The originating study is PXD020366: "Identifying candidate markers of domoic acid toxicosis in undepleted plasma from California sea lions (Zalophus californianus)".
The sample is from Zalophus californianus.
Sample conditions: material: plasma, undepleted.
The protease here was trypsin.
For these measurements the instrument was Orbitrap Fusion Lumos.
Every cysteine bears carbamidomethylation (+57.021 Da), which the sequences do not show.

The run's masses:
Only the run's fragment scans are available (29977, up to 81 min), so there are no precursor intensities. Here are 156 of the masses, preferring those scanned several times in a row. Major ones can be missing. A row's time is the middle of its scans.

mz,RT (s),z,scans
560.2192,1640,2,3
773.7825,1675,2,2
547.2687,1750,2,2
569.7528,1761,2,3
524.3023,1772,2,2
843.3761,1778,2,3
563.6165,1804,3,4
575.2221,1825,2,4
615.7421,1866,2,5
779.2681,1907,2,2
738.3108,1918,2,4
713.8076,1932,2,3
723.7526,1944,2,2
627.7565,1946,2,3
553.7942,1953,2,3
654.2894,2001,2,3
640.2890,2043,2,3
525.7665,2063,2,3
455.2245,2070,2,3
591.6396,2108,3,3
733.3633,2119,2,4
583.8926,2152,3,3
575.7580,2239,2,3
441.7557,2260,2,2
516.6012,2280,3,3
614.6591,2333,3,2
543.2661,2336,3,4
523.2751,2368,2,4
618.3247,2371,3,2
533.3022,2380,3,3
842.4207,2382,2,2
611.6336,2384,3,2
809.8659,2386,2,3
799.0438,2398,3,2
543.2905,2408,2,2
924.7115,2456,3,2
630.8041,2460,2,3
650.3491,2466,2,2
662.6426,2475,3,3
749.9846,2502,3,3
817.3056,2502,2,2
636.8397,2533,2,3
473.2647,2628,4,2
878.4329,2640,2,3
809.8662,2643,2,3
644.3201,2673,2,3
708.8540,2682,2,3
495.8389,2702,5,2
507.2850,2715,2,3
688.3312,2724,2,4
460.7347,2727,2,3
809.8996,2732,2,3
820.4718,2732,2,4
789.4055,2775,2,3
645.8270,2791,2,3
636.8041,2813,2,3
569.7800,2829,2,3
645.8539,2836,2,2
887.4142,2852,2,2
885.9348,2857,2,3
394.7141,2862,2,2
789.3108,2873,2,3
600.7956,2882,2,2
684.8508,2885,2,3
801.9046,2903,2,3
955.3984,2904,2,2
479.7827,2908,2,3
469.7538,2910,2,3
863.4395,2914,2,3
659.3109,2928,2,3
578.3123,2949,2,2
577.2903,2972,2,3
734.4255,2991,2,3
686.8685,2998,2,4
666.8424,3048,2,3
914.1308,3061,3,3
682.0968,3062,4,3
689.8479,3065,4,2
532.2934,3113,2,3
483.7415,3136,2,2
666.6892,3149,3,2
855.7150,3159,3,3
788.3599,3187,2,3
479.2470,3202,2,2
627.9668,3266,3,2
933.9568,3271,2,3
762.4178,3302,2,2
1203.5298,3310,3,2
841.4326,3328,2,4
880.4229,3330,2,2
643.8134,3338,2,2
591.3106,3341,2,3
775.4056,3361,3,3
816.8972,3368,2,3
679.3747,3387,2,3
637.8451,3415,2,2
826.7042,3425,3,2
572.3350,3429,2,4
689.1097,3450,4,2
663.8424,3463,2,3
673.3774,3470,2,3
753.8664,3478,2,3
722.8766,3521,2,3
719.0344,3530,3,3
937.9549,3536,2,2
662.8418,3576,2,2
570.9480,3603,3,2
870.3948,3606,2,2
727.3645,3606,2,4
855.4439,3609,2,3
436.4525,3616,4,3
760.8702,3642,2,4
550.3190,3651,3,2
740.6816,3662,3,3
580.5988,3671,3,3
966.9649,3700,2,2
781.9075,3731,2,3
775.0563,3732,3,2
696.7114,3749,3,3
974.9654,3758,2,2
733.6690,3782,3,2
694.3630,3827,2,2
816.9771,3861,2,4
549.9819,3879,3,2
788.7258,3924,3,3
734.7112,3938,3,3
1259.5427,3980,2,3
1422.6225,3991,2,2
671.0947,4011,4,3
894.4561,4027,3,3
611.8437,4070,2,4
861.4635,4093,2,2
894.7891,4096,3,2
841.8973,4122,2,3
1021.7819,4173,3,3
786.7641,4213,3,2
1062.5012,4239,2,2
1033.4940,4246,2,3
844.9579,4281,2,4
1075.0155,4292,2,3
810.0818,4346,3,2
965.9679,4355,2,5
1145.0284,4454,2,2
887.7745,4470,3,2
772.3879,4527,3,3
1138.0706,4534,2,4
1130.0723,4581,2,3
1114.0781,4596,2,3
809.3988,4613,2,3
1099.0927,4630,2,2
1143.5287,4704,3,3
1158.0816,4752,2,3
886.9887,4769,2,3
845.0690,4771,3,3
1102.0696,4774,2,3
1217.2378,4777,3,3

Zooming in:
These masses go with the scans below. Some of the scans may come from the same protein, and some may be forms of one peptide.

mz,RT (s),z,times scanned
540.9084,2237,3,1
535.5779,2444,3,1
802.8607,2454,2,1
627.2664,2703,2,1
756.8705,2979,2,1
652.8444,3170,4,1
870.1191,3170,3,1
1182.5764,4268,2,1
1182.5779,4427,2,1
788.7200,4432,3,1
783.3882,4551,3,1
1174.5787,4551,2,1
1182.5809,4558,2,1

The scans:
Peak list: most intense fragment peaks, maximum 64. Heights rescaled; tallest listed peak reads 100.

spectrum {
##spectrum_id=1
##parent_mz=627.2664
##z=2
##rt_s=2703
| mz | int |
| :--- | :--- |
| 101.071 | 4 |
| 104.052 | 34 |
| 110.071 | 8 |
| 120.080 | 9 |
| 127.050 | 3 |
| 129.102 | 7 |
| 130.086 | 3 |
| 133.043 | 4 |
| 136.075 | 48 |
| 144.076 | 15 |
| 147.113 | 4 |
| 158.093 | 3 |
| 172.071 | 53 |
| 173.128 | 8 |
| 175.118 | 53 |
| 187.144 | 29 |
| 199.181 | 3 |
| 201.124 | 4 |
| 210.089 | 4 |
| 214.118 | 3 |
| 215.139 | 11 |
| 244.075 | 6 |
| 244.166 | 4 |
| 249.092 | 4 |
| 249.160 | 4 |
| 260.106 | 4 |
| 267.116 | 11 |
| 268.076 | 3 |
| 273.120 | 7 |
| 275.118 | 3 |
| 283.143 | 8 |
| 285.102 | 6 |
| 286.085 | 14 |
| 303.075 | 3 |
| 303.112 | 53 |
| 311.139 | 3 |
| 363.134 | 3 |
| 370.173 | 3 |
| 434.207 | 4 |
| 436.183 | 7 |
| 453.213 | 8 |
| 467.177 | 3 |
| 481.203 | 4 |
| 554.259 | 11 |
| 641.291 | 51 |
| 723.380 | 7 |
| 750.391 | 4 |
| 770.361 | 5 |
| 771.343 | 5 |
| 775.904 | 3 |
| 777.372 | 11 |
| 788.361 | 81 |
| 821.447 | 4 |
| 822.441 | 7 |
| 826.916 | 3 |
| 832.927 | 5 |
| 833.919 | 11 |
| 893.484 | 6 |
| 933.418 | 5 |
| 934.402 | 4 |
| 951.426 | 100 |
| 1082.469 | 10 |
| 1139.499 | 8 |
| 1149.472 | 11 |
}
Labelled peaks:
y1	175.118
y3	453.213
y4	554.259
y5	641.291
y6	788.361
y7	951.426
y8	1082.469
y9	1139.499
b2	172.071
b3	303.112
y1-NH3	158.093
y2-NH3	273.120
y3-NH3	436.183
y6-H2O	770.361
y6-NH3	771.343
y7-H2O	933.418
y7-NH3	934.402
b3-H2O	285.102
b3-NH3	286.085
a2	144.076
a3	275.118
int YF-CO	283.143
int YF	311.139
int STYD	467.177
M immonium	104.052
F immonium	120.080
Y immonium	136.075
Peptide: NGMYFSTYDR
Match confidence: secure, 99%
From: Fibrinogen beta chain (FGB, A0A6J2DE39)

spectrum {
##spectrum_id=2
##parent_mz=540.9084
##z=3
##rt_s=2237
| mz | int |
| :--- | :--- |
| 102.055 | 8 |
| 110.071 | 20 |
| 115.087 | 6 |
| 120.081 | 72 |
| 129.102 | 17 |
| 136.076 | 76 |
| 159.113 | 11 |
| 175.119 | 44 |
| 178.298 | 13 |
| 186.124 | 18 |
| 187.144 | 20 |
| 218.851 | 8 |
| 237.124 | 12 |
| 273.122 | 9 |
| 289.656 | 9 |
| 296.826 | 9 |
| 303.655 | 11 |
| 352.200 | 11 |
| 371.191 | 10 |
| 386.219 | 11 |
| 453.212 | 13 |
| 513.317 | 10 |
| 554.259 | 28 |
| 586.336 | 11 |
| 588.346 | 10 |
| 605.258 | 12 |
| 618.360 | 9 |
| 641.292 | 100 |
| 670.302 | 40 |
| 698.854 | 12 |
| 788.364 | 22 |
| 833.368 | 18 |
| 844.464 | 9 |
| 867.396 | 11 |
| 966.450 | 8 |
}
Compared with scan 1, this peptide measures about 367.19 Da heavier. Recurring here: that scan's y1, y3, y4, y5 and y6. Moved by the same mass: scan 1's b3 to 670.302 (b6 here).
Labelled peaks:
y1	175.119
y3	453.212
y4	554.259
y5	641.292
y6	788.364
b3	352.200
b6	670.302
b7	833.368
y2-NH3	273.122
a2	187.144
H immonium	110.071
F immonium	120.081
Y immonium	136.076
Peptide: TIHNGM[Oxidation]YFSTYDR
Match confidence: secure, 99%
From: Fibrinogen beta chain (FGB, A0A6J2DE39)

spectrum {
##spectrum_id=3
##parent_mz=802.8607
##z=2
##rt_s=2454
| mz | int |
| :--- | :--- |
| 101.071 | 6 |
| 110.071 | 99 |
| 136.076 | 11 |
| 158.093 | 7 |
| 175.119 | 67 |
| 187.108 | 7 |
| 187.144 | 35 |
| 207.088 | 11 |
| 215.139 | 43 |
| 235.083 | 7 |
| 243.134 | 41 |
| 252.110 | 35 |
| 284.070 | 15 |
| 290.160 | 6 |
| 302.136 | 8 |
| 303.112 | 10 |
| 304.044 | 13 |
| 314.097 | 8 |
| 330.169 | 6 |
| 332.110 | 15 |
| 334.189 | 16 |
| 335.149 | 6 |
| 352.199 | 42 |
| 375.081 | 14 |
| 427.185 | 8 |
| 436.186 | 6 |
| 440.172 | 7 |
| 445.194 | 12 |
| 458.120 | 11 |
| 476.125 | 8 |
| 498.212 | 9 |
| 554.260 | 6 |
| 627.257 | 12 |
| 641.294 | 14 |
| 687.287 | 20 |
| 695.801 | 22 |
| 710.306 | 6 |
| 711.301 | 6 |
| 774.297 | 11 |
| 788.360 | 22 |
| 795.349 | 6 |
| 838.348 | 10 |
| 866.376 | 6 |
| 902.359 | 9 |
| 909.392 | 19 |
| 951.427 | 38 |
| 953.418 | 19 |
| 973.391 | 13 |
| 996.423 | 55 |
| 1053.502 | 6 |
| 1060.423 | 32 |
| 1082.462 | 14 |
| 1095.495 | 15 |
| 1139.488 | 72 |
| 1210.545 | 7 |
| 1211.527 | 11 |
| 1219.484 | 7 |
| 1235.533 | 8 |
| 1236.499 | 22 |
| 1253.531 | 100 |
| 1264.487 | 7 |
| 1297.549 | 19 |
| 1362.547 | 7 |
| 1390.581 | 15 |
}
Against scan 2, this peptide measures about 16.00 Da lighter. Shared peaks include that scan's b3, y1, y4, y5 and y6.
Labelled peaks:
y1	175.119
y4	554.260
y5	641.294
y6	788.360
y7	951.427
y8	1082.462
y9	1139.488
y10	1253.531
y10 2+	627.257
y11	1390.581
y11 2+	695.801
b2	215.139
b3	352.199
y1-NH3	158.093
y3-NH3	436.186
y10-H2O	1235.533
y10-NH3	1236.499
y11-NH3 2+	687.287
b3-H2O	334.189
b11-H2O	1297.549
a2	187.144
int HN	252.110
int NGM	303.112
int HNGM	440.172
H immonium	110.071
Y immonium	136.076
Peptide: TIHNGMYFSTYDR
Match confidence: secure, 99%
From: Fibrinogen beta chain (FGB, A0A6J2DE39)

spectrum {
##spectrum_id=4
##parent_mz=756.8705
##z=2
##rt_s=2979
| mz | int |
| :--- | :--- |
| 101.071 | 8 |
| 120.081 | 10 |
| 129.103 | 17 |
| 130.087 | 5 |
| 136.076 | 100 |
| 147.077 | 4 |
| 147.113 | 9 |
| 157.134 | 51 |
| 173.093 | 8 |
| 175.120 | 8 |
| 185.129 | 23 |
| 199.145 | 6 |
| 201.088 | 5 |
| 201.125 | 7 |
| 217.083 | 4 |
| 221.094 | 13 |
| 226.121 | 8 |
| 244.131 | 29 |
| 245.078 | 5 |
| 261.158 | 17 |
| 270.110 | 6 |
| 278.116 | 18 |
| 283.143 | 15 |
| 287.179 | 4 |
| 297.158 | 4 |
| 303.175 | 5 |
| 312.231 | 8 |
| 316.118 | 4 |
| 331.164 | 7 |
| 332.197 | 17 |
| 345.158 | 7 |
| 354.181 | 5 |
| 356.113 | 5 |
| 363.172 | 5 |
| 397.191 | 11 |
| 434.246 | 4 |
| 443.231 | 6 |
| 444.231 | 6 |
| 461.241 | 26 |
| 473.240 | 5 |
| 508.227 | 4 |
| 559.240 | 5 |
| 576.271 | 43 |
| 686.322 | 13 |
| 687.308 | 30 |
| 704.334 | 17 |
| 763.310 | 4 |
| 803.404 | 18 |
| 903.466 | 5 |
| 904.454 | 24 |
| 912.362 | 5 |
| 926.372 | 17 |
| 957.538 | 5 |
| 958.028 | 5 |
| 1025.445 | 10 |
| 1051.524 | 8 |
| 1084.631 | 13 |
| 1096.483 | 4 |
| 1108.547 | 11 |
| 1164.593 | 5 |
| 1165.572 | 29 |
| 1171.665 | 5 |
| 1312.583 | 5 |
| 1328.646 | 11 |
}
Labelled peaks:
y1	147.113
y2	261.158
y3	332.197
y4	461.241
y5	576.271
y6	704.334
y7	803.404
y8	904.454
y9	1051.524
y10	1108.547
y11	1165.572
y12	1328.646
b2	185.129
y1-H2O	129.103
y1-NH3	130.087
y2-NH3	244.131
y4-H2O	443.231
y5-NH3	559.240
y6-H2O	686.322
y6-NH3	687.308
b5-H2O	444.231
a2	157.134
int EA-CO	173.093
int EA	201.088
int TV	201.125
int N[Deamidated]E-CO	217.083
int YG	221.094
int N[Deamidated]E	245.078
int YGG	278.116
int N[Deamidated]EA	316.118
int GGFT	363.172
Q immonium	101.071
F immonium	120.081
Y immonium	136.076
Peptide: ALYGGFTVQN[Deamidated]EANK
Match confidence: secure, 99%
From: Fibrinogen beta chain (FGB, A0A6J2DE39)

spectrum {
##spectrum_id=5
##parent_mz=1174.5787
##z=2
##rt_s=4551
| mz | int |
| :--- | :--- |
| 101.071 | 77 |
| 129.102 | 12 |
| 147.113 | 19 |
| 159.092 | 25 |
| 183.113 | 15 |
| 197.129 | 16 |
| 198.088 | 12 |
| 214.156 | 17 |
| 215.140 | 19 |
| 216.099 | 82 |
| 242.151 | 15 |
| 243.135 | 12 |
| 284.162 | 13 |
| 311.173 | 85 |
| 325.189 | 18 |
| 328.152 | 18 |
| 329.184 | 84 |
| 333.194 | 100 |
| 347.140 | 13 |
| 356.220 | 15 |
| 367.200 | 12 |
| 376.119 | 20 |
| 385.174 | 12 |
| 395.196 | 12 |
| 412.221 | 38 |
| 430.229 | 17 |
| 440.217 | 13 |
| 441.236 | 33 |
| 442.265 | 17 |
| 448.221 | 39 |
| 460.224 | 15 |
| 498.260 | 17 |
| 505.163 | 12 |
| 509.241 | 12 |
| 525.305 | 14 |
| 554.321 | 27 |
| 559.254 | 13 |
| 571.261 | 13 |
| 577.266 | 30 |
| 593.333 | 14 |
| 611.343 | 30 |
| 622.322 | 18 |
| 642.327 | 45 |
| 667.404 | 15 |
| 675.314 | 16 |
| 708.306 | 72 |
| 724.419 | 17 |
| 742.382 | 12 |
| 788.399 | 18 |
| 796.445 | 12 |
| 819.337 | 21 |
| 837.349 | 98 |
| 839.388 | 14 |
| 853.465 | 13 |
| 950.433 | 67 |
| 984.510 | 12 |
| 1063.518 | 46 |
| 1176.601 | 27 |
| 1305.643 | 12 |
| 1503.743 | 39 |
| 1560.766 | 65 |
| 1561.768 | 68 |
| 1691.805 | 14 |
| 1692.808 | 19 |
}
Labelled peaks:
y1	147.113
y2	333.194
y3	448.221
y4	577.266
y5	708.306
y6	837.349
y7	950.433
y8	1063.518
y9	1176.601
y10	1305.643
y12	1503.743
y13	1560.766
y14	1691.805
b3	329.184
b4	442.265
b7	788.399
y1-H2O	129.102
y4-H2O	559.254
y6-H2O	819.337
b2-H2O	183.113
b3-H2O	311.173
b5-H2O	525.305
int LT-H2O	197.129
int SQ-H2O	198.088
int QL-CO	214.156
int LT	215.140
int SQ	216.099
int QL	242.151
int EL	243.135
int PTE	328.152
int TNM	347.140
int ELL	356.220
int MED	376.119
int GPTE	385.174
int SQLT	430.229
int PTEL	441.236
int LTNM	460.224
int EMED	505.163
int PTELL	554.321
int PTELLI	667.404
Q immonium	101.071
W immonium	159.092
y13 13C	1561.768
y14 13C	1692.808
Peptide: ISQLTNMGPTELLIEMEDWK
Match confidence: secure, 99%
From: Fibrinogen beta chain (FGB, A0A6J2DE39)

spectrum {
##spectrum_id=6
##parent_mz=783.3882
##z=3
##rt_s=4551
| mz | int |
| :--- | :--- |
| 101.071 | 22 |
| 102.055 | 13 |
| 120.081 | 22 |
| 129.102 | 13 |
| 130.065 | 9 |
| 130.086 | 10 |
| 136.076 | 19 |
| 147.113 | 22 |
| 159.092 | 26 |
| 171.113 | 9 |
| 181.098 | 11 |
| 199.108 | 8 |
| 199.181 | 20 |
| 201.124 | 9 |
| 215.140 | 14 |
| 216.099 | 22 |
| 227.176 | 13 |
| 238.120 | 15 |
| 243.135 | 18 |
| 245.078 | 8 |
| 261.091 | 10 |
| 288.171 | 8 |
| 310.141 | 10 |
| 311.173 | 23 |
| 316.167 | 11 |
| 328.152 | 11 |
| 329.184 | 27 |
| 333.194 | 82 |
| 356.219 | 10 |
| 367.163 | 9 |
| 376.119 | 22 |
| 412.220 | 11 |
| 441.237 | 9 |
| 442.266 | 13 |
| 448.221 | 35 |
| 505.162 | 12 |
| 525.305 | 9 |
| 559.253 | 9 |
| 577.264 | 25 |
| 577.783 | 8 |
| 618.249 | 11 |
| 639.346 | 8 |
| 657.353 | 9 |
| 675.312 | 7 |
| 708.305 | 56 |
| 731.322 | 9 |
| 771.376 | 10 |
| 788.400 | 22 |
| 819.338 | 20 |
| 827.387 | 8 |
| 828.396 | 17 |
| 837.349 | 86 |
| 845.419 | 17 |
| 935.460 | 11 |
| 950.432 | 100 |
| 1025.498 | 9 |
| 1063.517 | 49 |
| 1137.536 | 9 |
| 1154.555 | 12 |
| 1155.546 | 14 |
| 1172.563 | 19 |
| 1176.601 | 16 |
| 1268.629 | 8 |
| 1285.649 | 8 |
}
Same neutral mass as scan 5, in a different charge state and at about the same time. The peaks in common include that scan's y2, y3, y4, y5, y6, y7, y8 and y9.
Labelled peaks:
y1	147.113
y2	333.194
y3	448.221
y4	577.264
y5	708.305
y6	837.349
y7	950.432
y8	1063.517
y9	1176.601
b2	201.124
b3	329.184
b4	442.266
b6	657.353
b7	788.400
b8	845.419
b11	1172.563
b12	1285.649
y1-H2O	129.102
y1-NH3	130.086
y2-NH3	316.167
y3-NH3 2+	216.099
y4-H2O	559.253
y6-H2O	819.338
b3-H2O	311.173
b5-H2O	525.305
b6-H2O	639.346
b7-NH3	771.376
b8-NH3	828.396
b11-H2O	1154.555
b11-NH3	1155.546
b12-NH3	1268.629
int PT-CO	171.113
int PT-H2O	181.098
int PT	199.108
int LL-CO	199.181
int LT	215.140
int LL	227.176
int EL	243.135
int ED	245.078
int EM	261.091
int PTE-H2O	310.141
int PTE	328.152
int ELL	356.219
int MED	376.119
int PTEL	441.237
int EMED	505.162
Q immonium	101.071
E immonium	102.055
W immonium	159.092
Peptide: ISQLTNMGPTELLIEMEDWK
Match confidence: secure, 99%
From: Fibrinogen beta chain (FGB, A0A6J2DE39)

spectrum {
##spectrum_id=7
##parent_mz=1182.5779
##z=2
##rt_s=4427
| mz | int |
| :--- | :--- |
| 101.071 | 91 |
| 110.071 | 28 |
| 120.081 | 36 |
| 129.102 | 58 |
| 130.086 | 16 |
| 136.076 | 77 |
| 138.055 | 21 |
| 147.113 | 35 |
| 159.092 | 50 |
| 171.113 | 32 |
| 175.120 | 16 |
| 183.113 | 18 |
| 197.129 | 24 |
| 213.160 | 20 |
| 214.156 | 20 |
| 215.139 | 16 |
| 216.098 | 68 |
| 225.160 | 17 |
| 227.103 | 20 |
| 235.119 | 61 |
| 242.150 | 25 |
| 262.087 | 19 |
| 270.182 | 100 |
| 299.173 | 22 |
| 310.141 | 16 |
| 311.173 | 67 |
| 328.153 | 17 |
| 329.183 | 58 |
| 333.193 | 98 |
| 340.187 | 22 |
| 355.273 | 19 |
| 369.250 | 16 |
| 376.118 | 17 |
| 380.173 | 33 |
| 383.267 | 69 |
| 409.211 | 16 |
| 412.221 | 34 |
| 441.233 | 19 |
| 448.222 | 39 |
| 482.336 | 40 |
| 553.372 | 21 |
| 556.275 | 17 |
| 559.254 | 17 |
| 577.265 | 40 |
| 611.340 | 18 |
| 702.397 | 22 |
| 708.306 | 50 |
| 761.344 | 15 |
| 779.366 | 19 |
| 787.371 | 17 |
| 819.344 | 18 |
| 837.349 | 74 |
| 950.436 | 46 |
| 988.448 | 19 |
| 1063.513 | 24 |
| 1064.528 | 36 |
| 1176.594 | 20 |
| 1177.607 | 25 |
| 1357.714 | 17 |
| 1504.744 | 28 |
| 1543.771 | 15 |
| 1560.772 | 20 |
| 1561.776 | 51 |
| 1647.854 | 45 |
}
Against scan 5, this peptide measures about 16.00 Da heavier. The peaks in common include scan 5's y3, y4, y5, y6, y7, y8, y9 and y13.
Labelled peaks:
y1	147.113
y2	333.193
y3	448.222
y4	577.265
y5	708.306
y6	837.349
y7	950.436
y8	1063.513
y9	1176.594
y13	1560.772
b3	329.183
y1-H2O	129.102
y1-NH3	130.086
y4-H2O	559.254
y6-H2O	819.344
b2-H2O	183.113
b3-H2O	311.173
b7-NH3	787.371
int PTE-H2O	310.141
int PTE	328.153
int MED	376.118
int PTEL	441.233
Q immonium	101.071
W immonium	159.092
y9 13C	1177.607
Peptide: ISQLTNM[Oxidation]GPTELLIEMEDWK
Match confidence: secure, 99%
From: Fibrinogen beta chain (FGB, A0A6J2DE39)

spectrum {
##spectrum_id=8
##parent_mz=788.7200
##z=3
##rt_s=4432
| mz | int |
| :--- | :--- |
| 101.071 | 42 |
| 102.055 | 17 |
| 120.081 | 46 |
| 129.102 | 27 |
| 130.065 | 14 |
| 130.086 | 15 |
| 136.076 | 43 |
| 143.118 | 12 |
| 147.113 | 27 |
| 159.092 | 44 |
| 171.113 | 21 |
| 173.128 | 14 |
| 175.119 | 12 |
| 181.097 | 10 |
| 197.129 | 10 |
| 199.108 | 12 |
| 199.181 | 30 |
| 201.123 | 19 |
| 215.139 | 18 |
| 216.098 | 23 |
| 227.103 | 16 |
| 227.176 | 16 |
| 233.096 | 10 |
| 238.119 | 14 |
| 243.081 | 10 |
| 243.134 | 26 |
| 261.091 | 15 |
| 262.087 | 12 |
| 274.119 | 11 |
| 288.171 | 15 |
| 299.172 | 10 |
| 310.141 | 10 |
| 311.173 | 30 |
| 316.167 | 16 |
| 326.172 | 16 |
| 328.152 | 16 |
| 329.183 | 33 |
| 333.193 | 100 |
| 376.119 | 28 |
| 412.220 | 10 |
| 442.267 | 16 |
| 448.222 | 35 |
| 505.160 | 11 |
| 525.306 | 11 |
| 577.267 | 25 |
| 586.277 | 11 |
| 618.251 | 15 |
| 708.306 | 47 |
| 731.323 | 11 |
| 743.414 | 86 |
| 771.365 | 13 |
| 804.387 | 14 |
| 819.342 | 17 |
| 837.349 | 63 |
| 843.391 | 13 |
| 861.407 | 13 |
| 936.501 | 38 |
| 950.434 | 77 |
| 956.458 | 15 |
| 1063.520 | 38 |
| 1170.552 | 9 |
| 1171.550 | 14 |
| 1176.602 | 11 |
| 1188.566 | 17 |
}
The same neutral mass as scan 7, at another charge and at about the same time. Recurring here: that scan's y2, y3, y4, y5, y6, y7, y8 and y9.
Labelled peaks:
y1	147.113
y2	333.193
y3	448.222
y4	577.267
y5	708.306
y6	837.349
y7	950.434
y8	1063.520
y9	1176.602
b2	201.123
b3	329.183
b4	442.267
b7	804.387
b8	861.407
b11	1188.566
y1-H2O	129.102
y1-NH3	130.086
y2-NH3	316.167
y3-NH3 2+	216.098
y6-H2O	819.342
b3-H2O	311.173
b5-H2O	525.306
b11-H2O	1170.552
b11-NH3	1171.550
a2	173.128
int PT-CO	171.113
int PT-H2O	181.097
int LT-H2O	197.129
int PT	199.108
int LL-CO	199.181
int LT	215.139
int LL	227.176
int EM-CO	233.096
int EM-H2O	243.081
int EL	243.134
int EM	261.091
int NM[Oxidation]	262.087
int PTE-H2O	310.141
int PTE	328.152
int MED	376.119
int EMED	505.160
Q immonium	101.071
E immonium	102.055
W immonium	159.092
Peptide: ISQLTNM[Oxidation]GPTELLIEMEDWK
Match confidence: secure, 99%
From: Fibrinogen beta chain (FGB, A0A6J2DE39)

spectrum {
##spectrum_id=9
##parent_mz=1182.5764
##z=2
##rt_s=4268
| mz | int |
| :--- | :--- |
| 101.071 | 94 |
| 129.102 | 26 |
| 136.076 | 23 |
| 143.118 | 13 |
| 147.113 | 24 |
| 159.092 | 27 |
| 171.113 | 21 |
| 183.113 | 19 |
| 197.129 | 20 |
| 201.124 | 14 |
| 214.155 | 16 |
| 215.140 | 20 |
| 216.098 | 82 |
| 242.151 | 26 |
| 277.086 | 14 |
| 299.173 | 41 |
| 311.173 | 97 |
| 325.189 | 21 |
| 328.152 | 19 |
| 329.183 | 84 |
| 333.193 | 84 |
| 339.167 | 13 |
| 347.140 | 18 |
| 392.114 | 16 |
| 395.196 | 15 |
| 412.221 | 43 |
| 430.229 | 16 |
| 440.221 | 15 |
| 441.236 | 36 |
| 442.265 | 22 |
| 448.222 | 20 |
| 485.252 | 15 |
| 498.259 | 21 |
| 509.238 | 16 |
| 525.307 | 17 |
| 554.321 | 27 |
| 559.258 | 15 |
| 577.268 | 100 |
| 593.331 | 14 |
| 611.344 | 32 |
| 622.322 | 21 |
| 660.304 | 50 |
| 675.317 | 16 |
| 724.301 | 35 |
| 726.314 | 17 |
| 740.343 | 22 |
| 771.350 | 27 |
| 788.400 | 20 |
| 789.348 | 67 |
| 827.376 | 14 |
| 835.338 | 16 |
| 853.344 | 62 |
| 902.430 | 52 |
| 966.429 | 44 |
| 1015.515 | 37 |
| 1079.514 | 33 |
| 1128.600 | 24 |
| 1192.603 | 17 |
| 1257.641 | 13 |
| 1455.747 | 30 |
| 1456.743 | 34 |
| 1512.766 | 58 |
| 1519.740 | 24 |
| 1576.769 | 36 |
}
The same neutral mass as scan 8, at another charge, but 3 min earlier. A modification may sit on another residue here, which would move the fragments between the two sites. The peaks in common include scan 8's b2, b3, b4, y1, y2, y3 and y4.
Labelled peaks:
y1	147.113
y2	333.193
y3	448.222
y4	577.268
y5	724.301
y6	853.344
y7	966.429
y8	1079.514
y9	1192.603
y12	1519.740
y13	1576.769
b2	201.124
b3	329.183
b4	442.265
b7	788.400
y1-H2O	129.102
y4-H2O	559.258
y5-CH4SO	660.304
y6-CH4SO	789.348
y6-H2O	835.338
y8-CH4SO	1015.515
y9-CH4SO	1128.600
y10-CH4SO	1257.641
y12-CH4SO	1455.747
y13-CH4SO	1512.766
y15-H2O 2+	902.430
b2-H2O	183.113
b3-H2O	311.173
b5-H2O	525.307
int LT-H2O	197.129
int QL-CO	214.155
int LT	215.140
int SQ	216.098
int QL	242.151
int EM[Oxidation]	277.086
int PTE	328.152
int TNM	347.140
int M[Oxidation]ED	392.114
int SQLT	430.229
int PTEL	441.236
int PTELL	554.321
Q immonium	101.071
W immonium	159.092
y12-CH4SO 13C	1456.743
Peptide: ISQLTNMGPTELLIEM[Oxidation]EDWK
Match confidence: secure, 99%
From: Fibrinogen beta chain (FGB, A0A6J2DE39)

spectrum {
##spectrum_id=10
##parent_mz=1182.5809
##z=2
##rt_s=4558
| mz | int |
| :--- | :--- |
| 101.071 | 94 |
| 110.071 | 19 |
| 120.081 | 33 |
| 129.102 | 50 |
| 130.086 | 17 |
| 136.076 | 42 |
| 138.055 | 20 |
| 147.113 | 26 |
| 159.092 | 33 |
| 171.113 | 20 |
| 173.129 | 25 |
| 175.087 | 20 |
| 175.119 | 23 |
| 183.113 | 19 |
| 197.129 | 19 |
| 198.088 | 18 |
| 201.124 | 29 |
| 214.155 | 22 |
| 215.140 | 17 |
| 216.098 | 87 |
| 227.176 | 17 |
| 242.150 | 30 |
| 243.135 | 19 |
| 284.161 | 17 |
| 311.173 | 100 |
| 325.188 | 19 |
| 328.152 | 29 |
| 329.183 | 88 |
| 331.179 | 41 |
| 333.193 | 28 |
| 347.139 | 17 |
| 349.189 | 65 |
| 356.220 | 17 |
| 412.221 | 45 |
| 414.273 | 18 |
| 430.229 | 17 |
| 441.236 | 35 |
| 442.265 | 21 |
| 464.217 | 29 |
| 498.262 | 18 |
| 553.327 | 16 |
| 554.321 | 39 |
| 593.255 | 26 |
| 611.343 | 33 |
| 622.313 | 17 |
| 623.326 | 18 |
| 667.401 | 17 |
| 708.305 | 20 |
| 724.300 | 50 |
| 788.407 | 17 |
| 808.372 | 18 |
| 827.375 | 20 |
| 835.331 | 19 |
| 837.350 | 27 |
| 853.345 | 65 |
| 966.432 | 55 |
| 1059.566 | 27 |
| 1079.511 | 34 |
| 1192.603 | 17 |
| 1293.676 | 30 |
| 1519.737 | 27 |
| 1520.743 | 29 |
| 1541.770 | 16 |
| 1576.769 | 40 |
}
Same precursor as scan 9, but 5 min later. A modification may sit on another residue here, which would move the fragments between the two sites. Recurring here: that scan's y1, y5, y6, y7, y8, y9, y12 and y13.
Labelled peaks:
y1	147.113
y2	349.189
y3	464.217
y4	593.255
y5	724.300
y6	853.345
y7	966.432
y8	1079.511
y9	1192.603
y12	1519.737
y13	1576.769
b2	201.124
b3	329.183
b4	442.265
b7	788.407
y1-H2O	129.102
y1-NH3	130.086
y2-H2O	331.179
y6-H2O	835.331
b2-H2O	183.113
b3-H2O	311.173
a2	173.129
a4	414.273
int LT-H2O	197.129
int SQ-H2O	198.088
int QL-CO	214.155
int LT	215.140
int SQ	216.098
int LL	227.176
int QL	242.150
int EL	243.135
int PTE	328.152
int TNM	347.139
int ELL	356.220
int SQLT	430.229
int PTEL	441.236
int PTELL	554.321
int PTELLI	667.401
Q immonium	101.071
W immonium	159.092
y12 13C	1520.743
Peptide: ISQLTNMGPTELLIEMEDW[Oxidation]K
Match confidence: secure, 98%
From: Fibrinogen beta chain (FGB, A0A6J2DE39)

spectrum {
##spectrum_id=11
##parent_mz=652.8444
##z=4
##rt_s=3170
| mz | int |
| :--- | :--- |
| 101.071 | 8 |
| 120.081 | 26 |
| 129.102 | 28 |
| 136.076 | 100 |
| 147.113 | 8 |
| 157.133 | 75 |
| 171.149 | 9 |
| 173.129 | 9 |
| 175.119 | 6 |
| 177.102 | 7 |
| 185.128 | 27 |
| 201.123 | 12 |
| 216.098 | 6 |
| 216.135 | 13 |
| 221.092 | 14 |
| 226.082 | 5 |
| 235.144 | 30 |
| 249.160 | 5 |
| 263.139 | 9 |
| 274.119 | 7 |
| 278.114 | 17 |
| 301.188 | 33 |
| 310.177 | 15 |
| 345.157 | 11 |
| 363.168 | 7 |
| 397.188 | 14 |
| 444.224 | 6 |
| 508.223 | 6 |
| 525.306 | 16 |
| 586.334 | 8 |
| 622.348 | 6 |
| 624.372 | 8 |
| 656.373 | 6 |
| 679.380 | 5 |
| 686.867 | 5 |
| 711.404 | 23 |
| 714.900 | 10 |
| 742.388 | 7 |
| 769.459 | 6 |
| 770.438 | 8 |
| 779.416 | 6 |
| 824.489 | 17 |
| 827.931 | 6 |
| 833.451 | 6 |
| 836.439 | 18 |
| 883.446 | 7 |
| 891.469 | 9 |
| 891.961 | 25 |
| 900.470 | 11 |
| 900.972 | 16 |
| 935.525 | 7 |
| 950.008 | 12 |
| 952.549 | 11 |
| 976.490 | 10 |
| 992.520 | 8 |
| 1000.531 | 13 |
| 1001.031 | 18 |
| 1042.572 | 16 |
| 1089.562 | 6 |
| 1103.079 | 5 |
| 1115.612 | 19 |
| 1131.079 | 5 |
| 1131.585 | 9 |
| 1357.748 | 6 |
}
Labelled peaks:
y1	147.113
y2	310.177
y4	525.306
y5	624.372
y6	711.404
y7	824.489
y8	952.549
y9	1115.612
y11	1357.748
y11 2+	679.380
y12 2+	714.900
y13 2+	779.416
y14 2+	836.439
y15 2+	900.470
y16 2+	950.008
y17 2+	1000.531
y20 2+	1131.079
b2	185.128
y1-H2O	129.102
y8-NH3	935.525
y14-NH3 2+	827.931
y15-H2O 2+	891.469
y15-NH3 2+	891.961
b5-H2O	444.224
a2	157.133
int TV-CO	173.129
int TV	201.123
int SK	216.135
int YG	221.092
int YGG	278.114
int GGFT	363.168
Q immonium	101.071
F immonium	120.081
Y immonium	136.076
y15 2+ 13C	900.972
y17 2+ 13C	1001.031
y20 2+ 13C	1131.585
Peptide: ALYGGFTVQNEANKYQLSVSKYK
Match confidence: probable, 90%
From: Fibrinogen beta chain (FGB, A0A6J2DE39)

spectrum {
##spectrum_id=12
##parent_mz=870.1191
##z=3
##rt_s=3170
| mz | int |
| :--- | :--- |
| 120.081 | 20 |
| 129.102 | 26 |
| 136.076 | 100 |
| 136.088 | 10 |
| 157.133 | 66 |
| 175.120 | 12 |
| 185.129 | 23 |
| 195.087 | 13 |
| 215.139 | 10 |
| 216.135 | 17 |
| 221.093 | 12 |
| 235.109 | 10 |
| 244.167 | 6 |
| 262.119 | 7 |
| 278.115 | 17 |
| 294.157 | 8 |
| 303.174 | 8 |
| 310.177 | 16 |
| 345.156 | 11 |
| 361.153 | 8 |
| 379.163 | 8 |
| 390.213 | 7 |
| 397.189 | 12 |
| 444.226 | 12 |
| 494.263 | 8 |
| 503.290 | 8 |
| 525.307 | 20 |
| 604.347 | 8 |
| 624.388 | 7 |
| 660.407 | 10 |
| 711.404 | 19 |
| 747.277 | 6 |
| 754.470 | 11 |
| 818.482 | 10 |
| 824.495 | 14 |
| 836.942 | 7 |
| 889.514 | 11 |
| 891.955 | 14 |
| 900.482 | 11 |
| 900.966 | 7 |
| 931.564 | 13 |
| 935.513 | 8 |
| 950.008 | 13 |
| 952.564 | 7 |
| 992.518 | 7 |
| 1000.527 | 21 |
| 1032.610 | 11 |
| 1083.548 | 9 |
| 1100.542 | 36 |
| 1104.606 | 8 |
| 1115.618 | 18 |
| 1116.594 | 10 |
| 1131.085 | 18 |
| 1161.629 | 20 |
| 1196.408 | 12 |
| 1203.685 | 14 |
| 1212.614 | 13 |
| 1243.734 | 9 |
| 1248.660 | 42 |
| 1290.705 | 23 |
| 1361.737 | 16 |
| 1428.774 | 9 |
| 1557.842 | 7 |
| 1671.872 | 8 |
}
Same neutral mass as scan 11, in a different charge state and at about the same time. The peaks in common include that scan's y6, y7, y8, y9, y15 2+, y16 2+, y17 2+ and y20 2+.
Labelled peaks:
y2	310.177
y4	525.307
y6	711.404
y7	824.495
y8	952.564
y9	1115.618
y12	1428.774
y13	1557.842
y14	1671.872
y15 2+	900.482
y16 2+	950.008
y17 2+	1000.527
y20 2+	1131.085
y21 2+	1212.614
b2	185.129
y1-H2O	129.102
y8-NH3	935.513
y15-NH3 2+	891.955
b5-H2O	444.226
a2	157.133
int SK	216.135
int YG	221.093
int GGF	262.119
int YGG	278.115
F immonium	120.081
Y immonium	136.076
Peptide: ALYGGFTVQNEANKYQLSVSKYK
Match confidence: secure, 99%
From: Fibrinogen beta chain (FGB, A0A6J2DE39)

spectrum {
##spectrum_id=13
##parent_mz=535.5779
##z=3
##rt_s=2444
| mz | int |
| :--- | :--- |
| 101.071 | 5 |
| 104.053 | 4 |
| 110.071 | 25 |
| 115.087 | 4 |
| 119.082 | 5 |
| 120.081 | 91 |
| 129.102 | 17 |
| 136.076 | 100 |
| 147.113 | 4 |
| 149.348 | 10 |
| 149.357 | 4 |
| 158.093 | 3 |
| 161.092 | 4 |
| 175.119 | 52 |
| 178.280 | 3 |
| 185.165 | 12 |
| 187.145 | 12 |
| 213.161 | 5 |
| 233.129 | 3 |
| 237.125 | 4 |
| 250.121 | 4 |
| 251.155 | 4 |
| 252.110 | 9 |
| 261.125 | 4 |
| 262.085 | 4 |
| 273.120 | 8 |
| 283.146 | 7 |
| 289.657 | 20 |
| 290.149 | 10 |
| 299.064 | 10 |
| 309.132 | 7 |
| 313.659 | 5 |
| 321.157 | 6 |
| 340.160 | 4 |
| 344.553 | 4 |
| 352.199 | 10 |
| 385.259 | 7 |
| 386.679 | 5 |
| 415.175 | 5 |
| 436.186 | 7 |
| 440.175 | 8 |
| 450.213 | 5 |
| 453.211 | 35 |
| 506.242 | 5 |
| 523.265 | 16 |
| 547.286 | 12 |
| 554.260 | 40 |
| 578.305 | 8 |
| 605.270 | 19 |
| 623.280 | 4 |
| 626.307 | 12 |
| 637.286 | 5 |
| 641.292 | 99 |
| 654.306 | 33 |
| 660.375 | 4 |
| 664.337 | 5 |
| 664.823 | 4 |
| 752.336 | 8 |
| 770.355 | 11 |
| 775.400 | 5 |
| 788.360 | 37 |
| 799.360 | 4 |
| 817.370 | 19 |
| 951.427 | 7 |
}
Same neutral mass as scan 3, in a different charge state and at about the same time. The peaks in common include scan 3's b3, y1, y4, y5, y6 and y7.
Labelled peaks:
y1	175.119
y2	290.149
y3	453.211
y4	554.260
y5	641.292
y6	788.360
y7	951.427
y12 2+	752.336
b3	352.199
b5	523.265
b6	654.306
b7	817.370
y1-NH3	158.093
y2-NH3	273.120
y3-NH3	436.186
y5-H2O	623.280
y6-H2O	770.355
b5-NH3	506.242
b7-H2O	799.360
a2	187.145
a6	626.307
int HN	252.110
int HNG	309.132
int HNGM	440.175
M immonium	104.053
H immonium	110.071
F immonium	120.081
Y immonium	136.076
Peptide: TIHNGMYFSTYDR
Match confidence: secure, 99%
From: Fibrinogen beta chain (FGB, A0A6J2DE39)

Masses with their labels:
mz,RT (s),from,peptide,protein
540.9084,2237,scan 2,TIHNGM[Oxidation]YFSTYDR,FGB
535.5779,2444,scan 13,TIHNGMYFSTYDR,FGB
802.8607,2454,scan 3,TIHNGMYFSTYDR,FGB
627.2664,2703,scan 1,NGMYFSTYDR,FGB
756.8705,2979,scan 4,ALYGGFTVQN[Deamidated]EANK,FGB
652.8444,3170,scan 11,ALYGGFTVQNEANKYQLSVSKYK,FGB
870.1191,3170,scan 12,ALYGGFTVQNEANKYQLSVSKYK,FGB
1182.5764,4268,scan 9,ISQLTNMGPTELLIEM[Oxidation]EDWK,FGB
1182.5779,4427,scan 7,ISQLTNM[Oxidation]GPTELLIEMEDWK,FGB
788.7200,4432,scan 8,ISQLTNM[Oxidation]GPTELLIEMEDWK,FGB
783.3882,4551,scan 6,ISQLTNMGPTELLIEMEDWK,FGB
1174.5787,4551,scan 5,ISQLTNMGPTELLIEMEDWK,FGB
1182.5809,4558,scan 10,ISQLTNMGPTELLIEMEDW[Oxidation]K,FGB

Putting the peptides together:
- Scans 1, 2, 3, 4, 5, 6, 7, 8, 9, 10, 11, 12 and 13: 5 peptides of Fibrinogen beta chain (FGB, A0A6J2DE39). These scans cover residues 322-341, 347-369 and 391-403 of its 484 residues.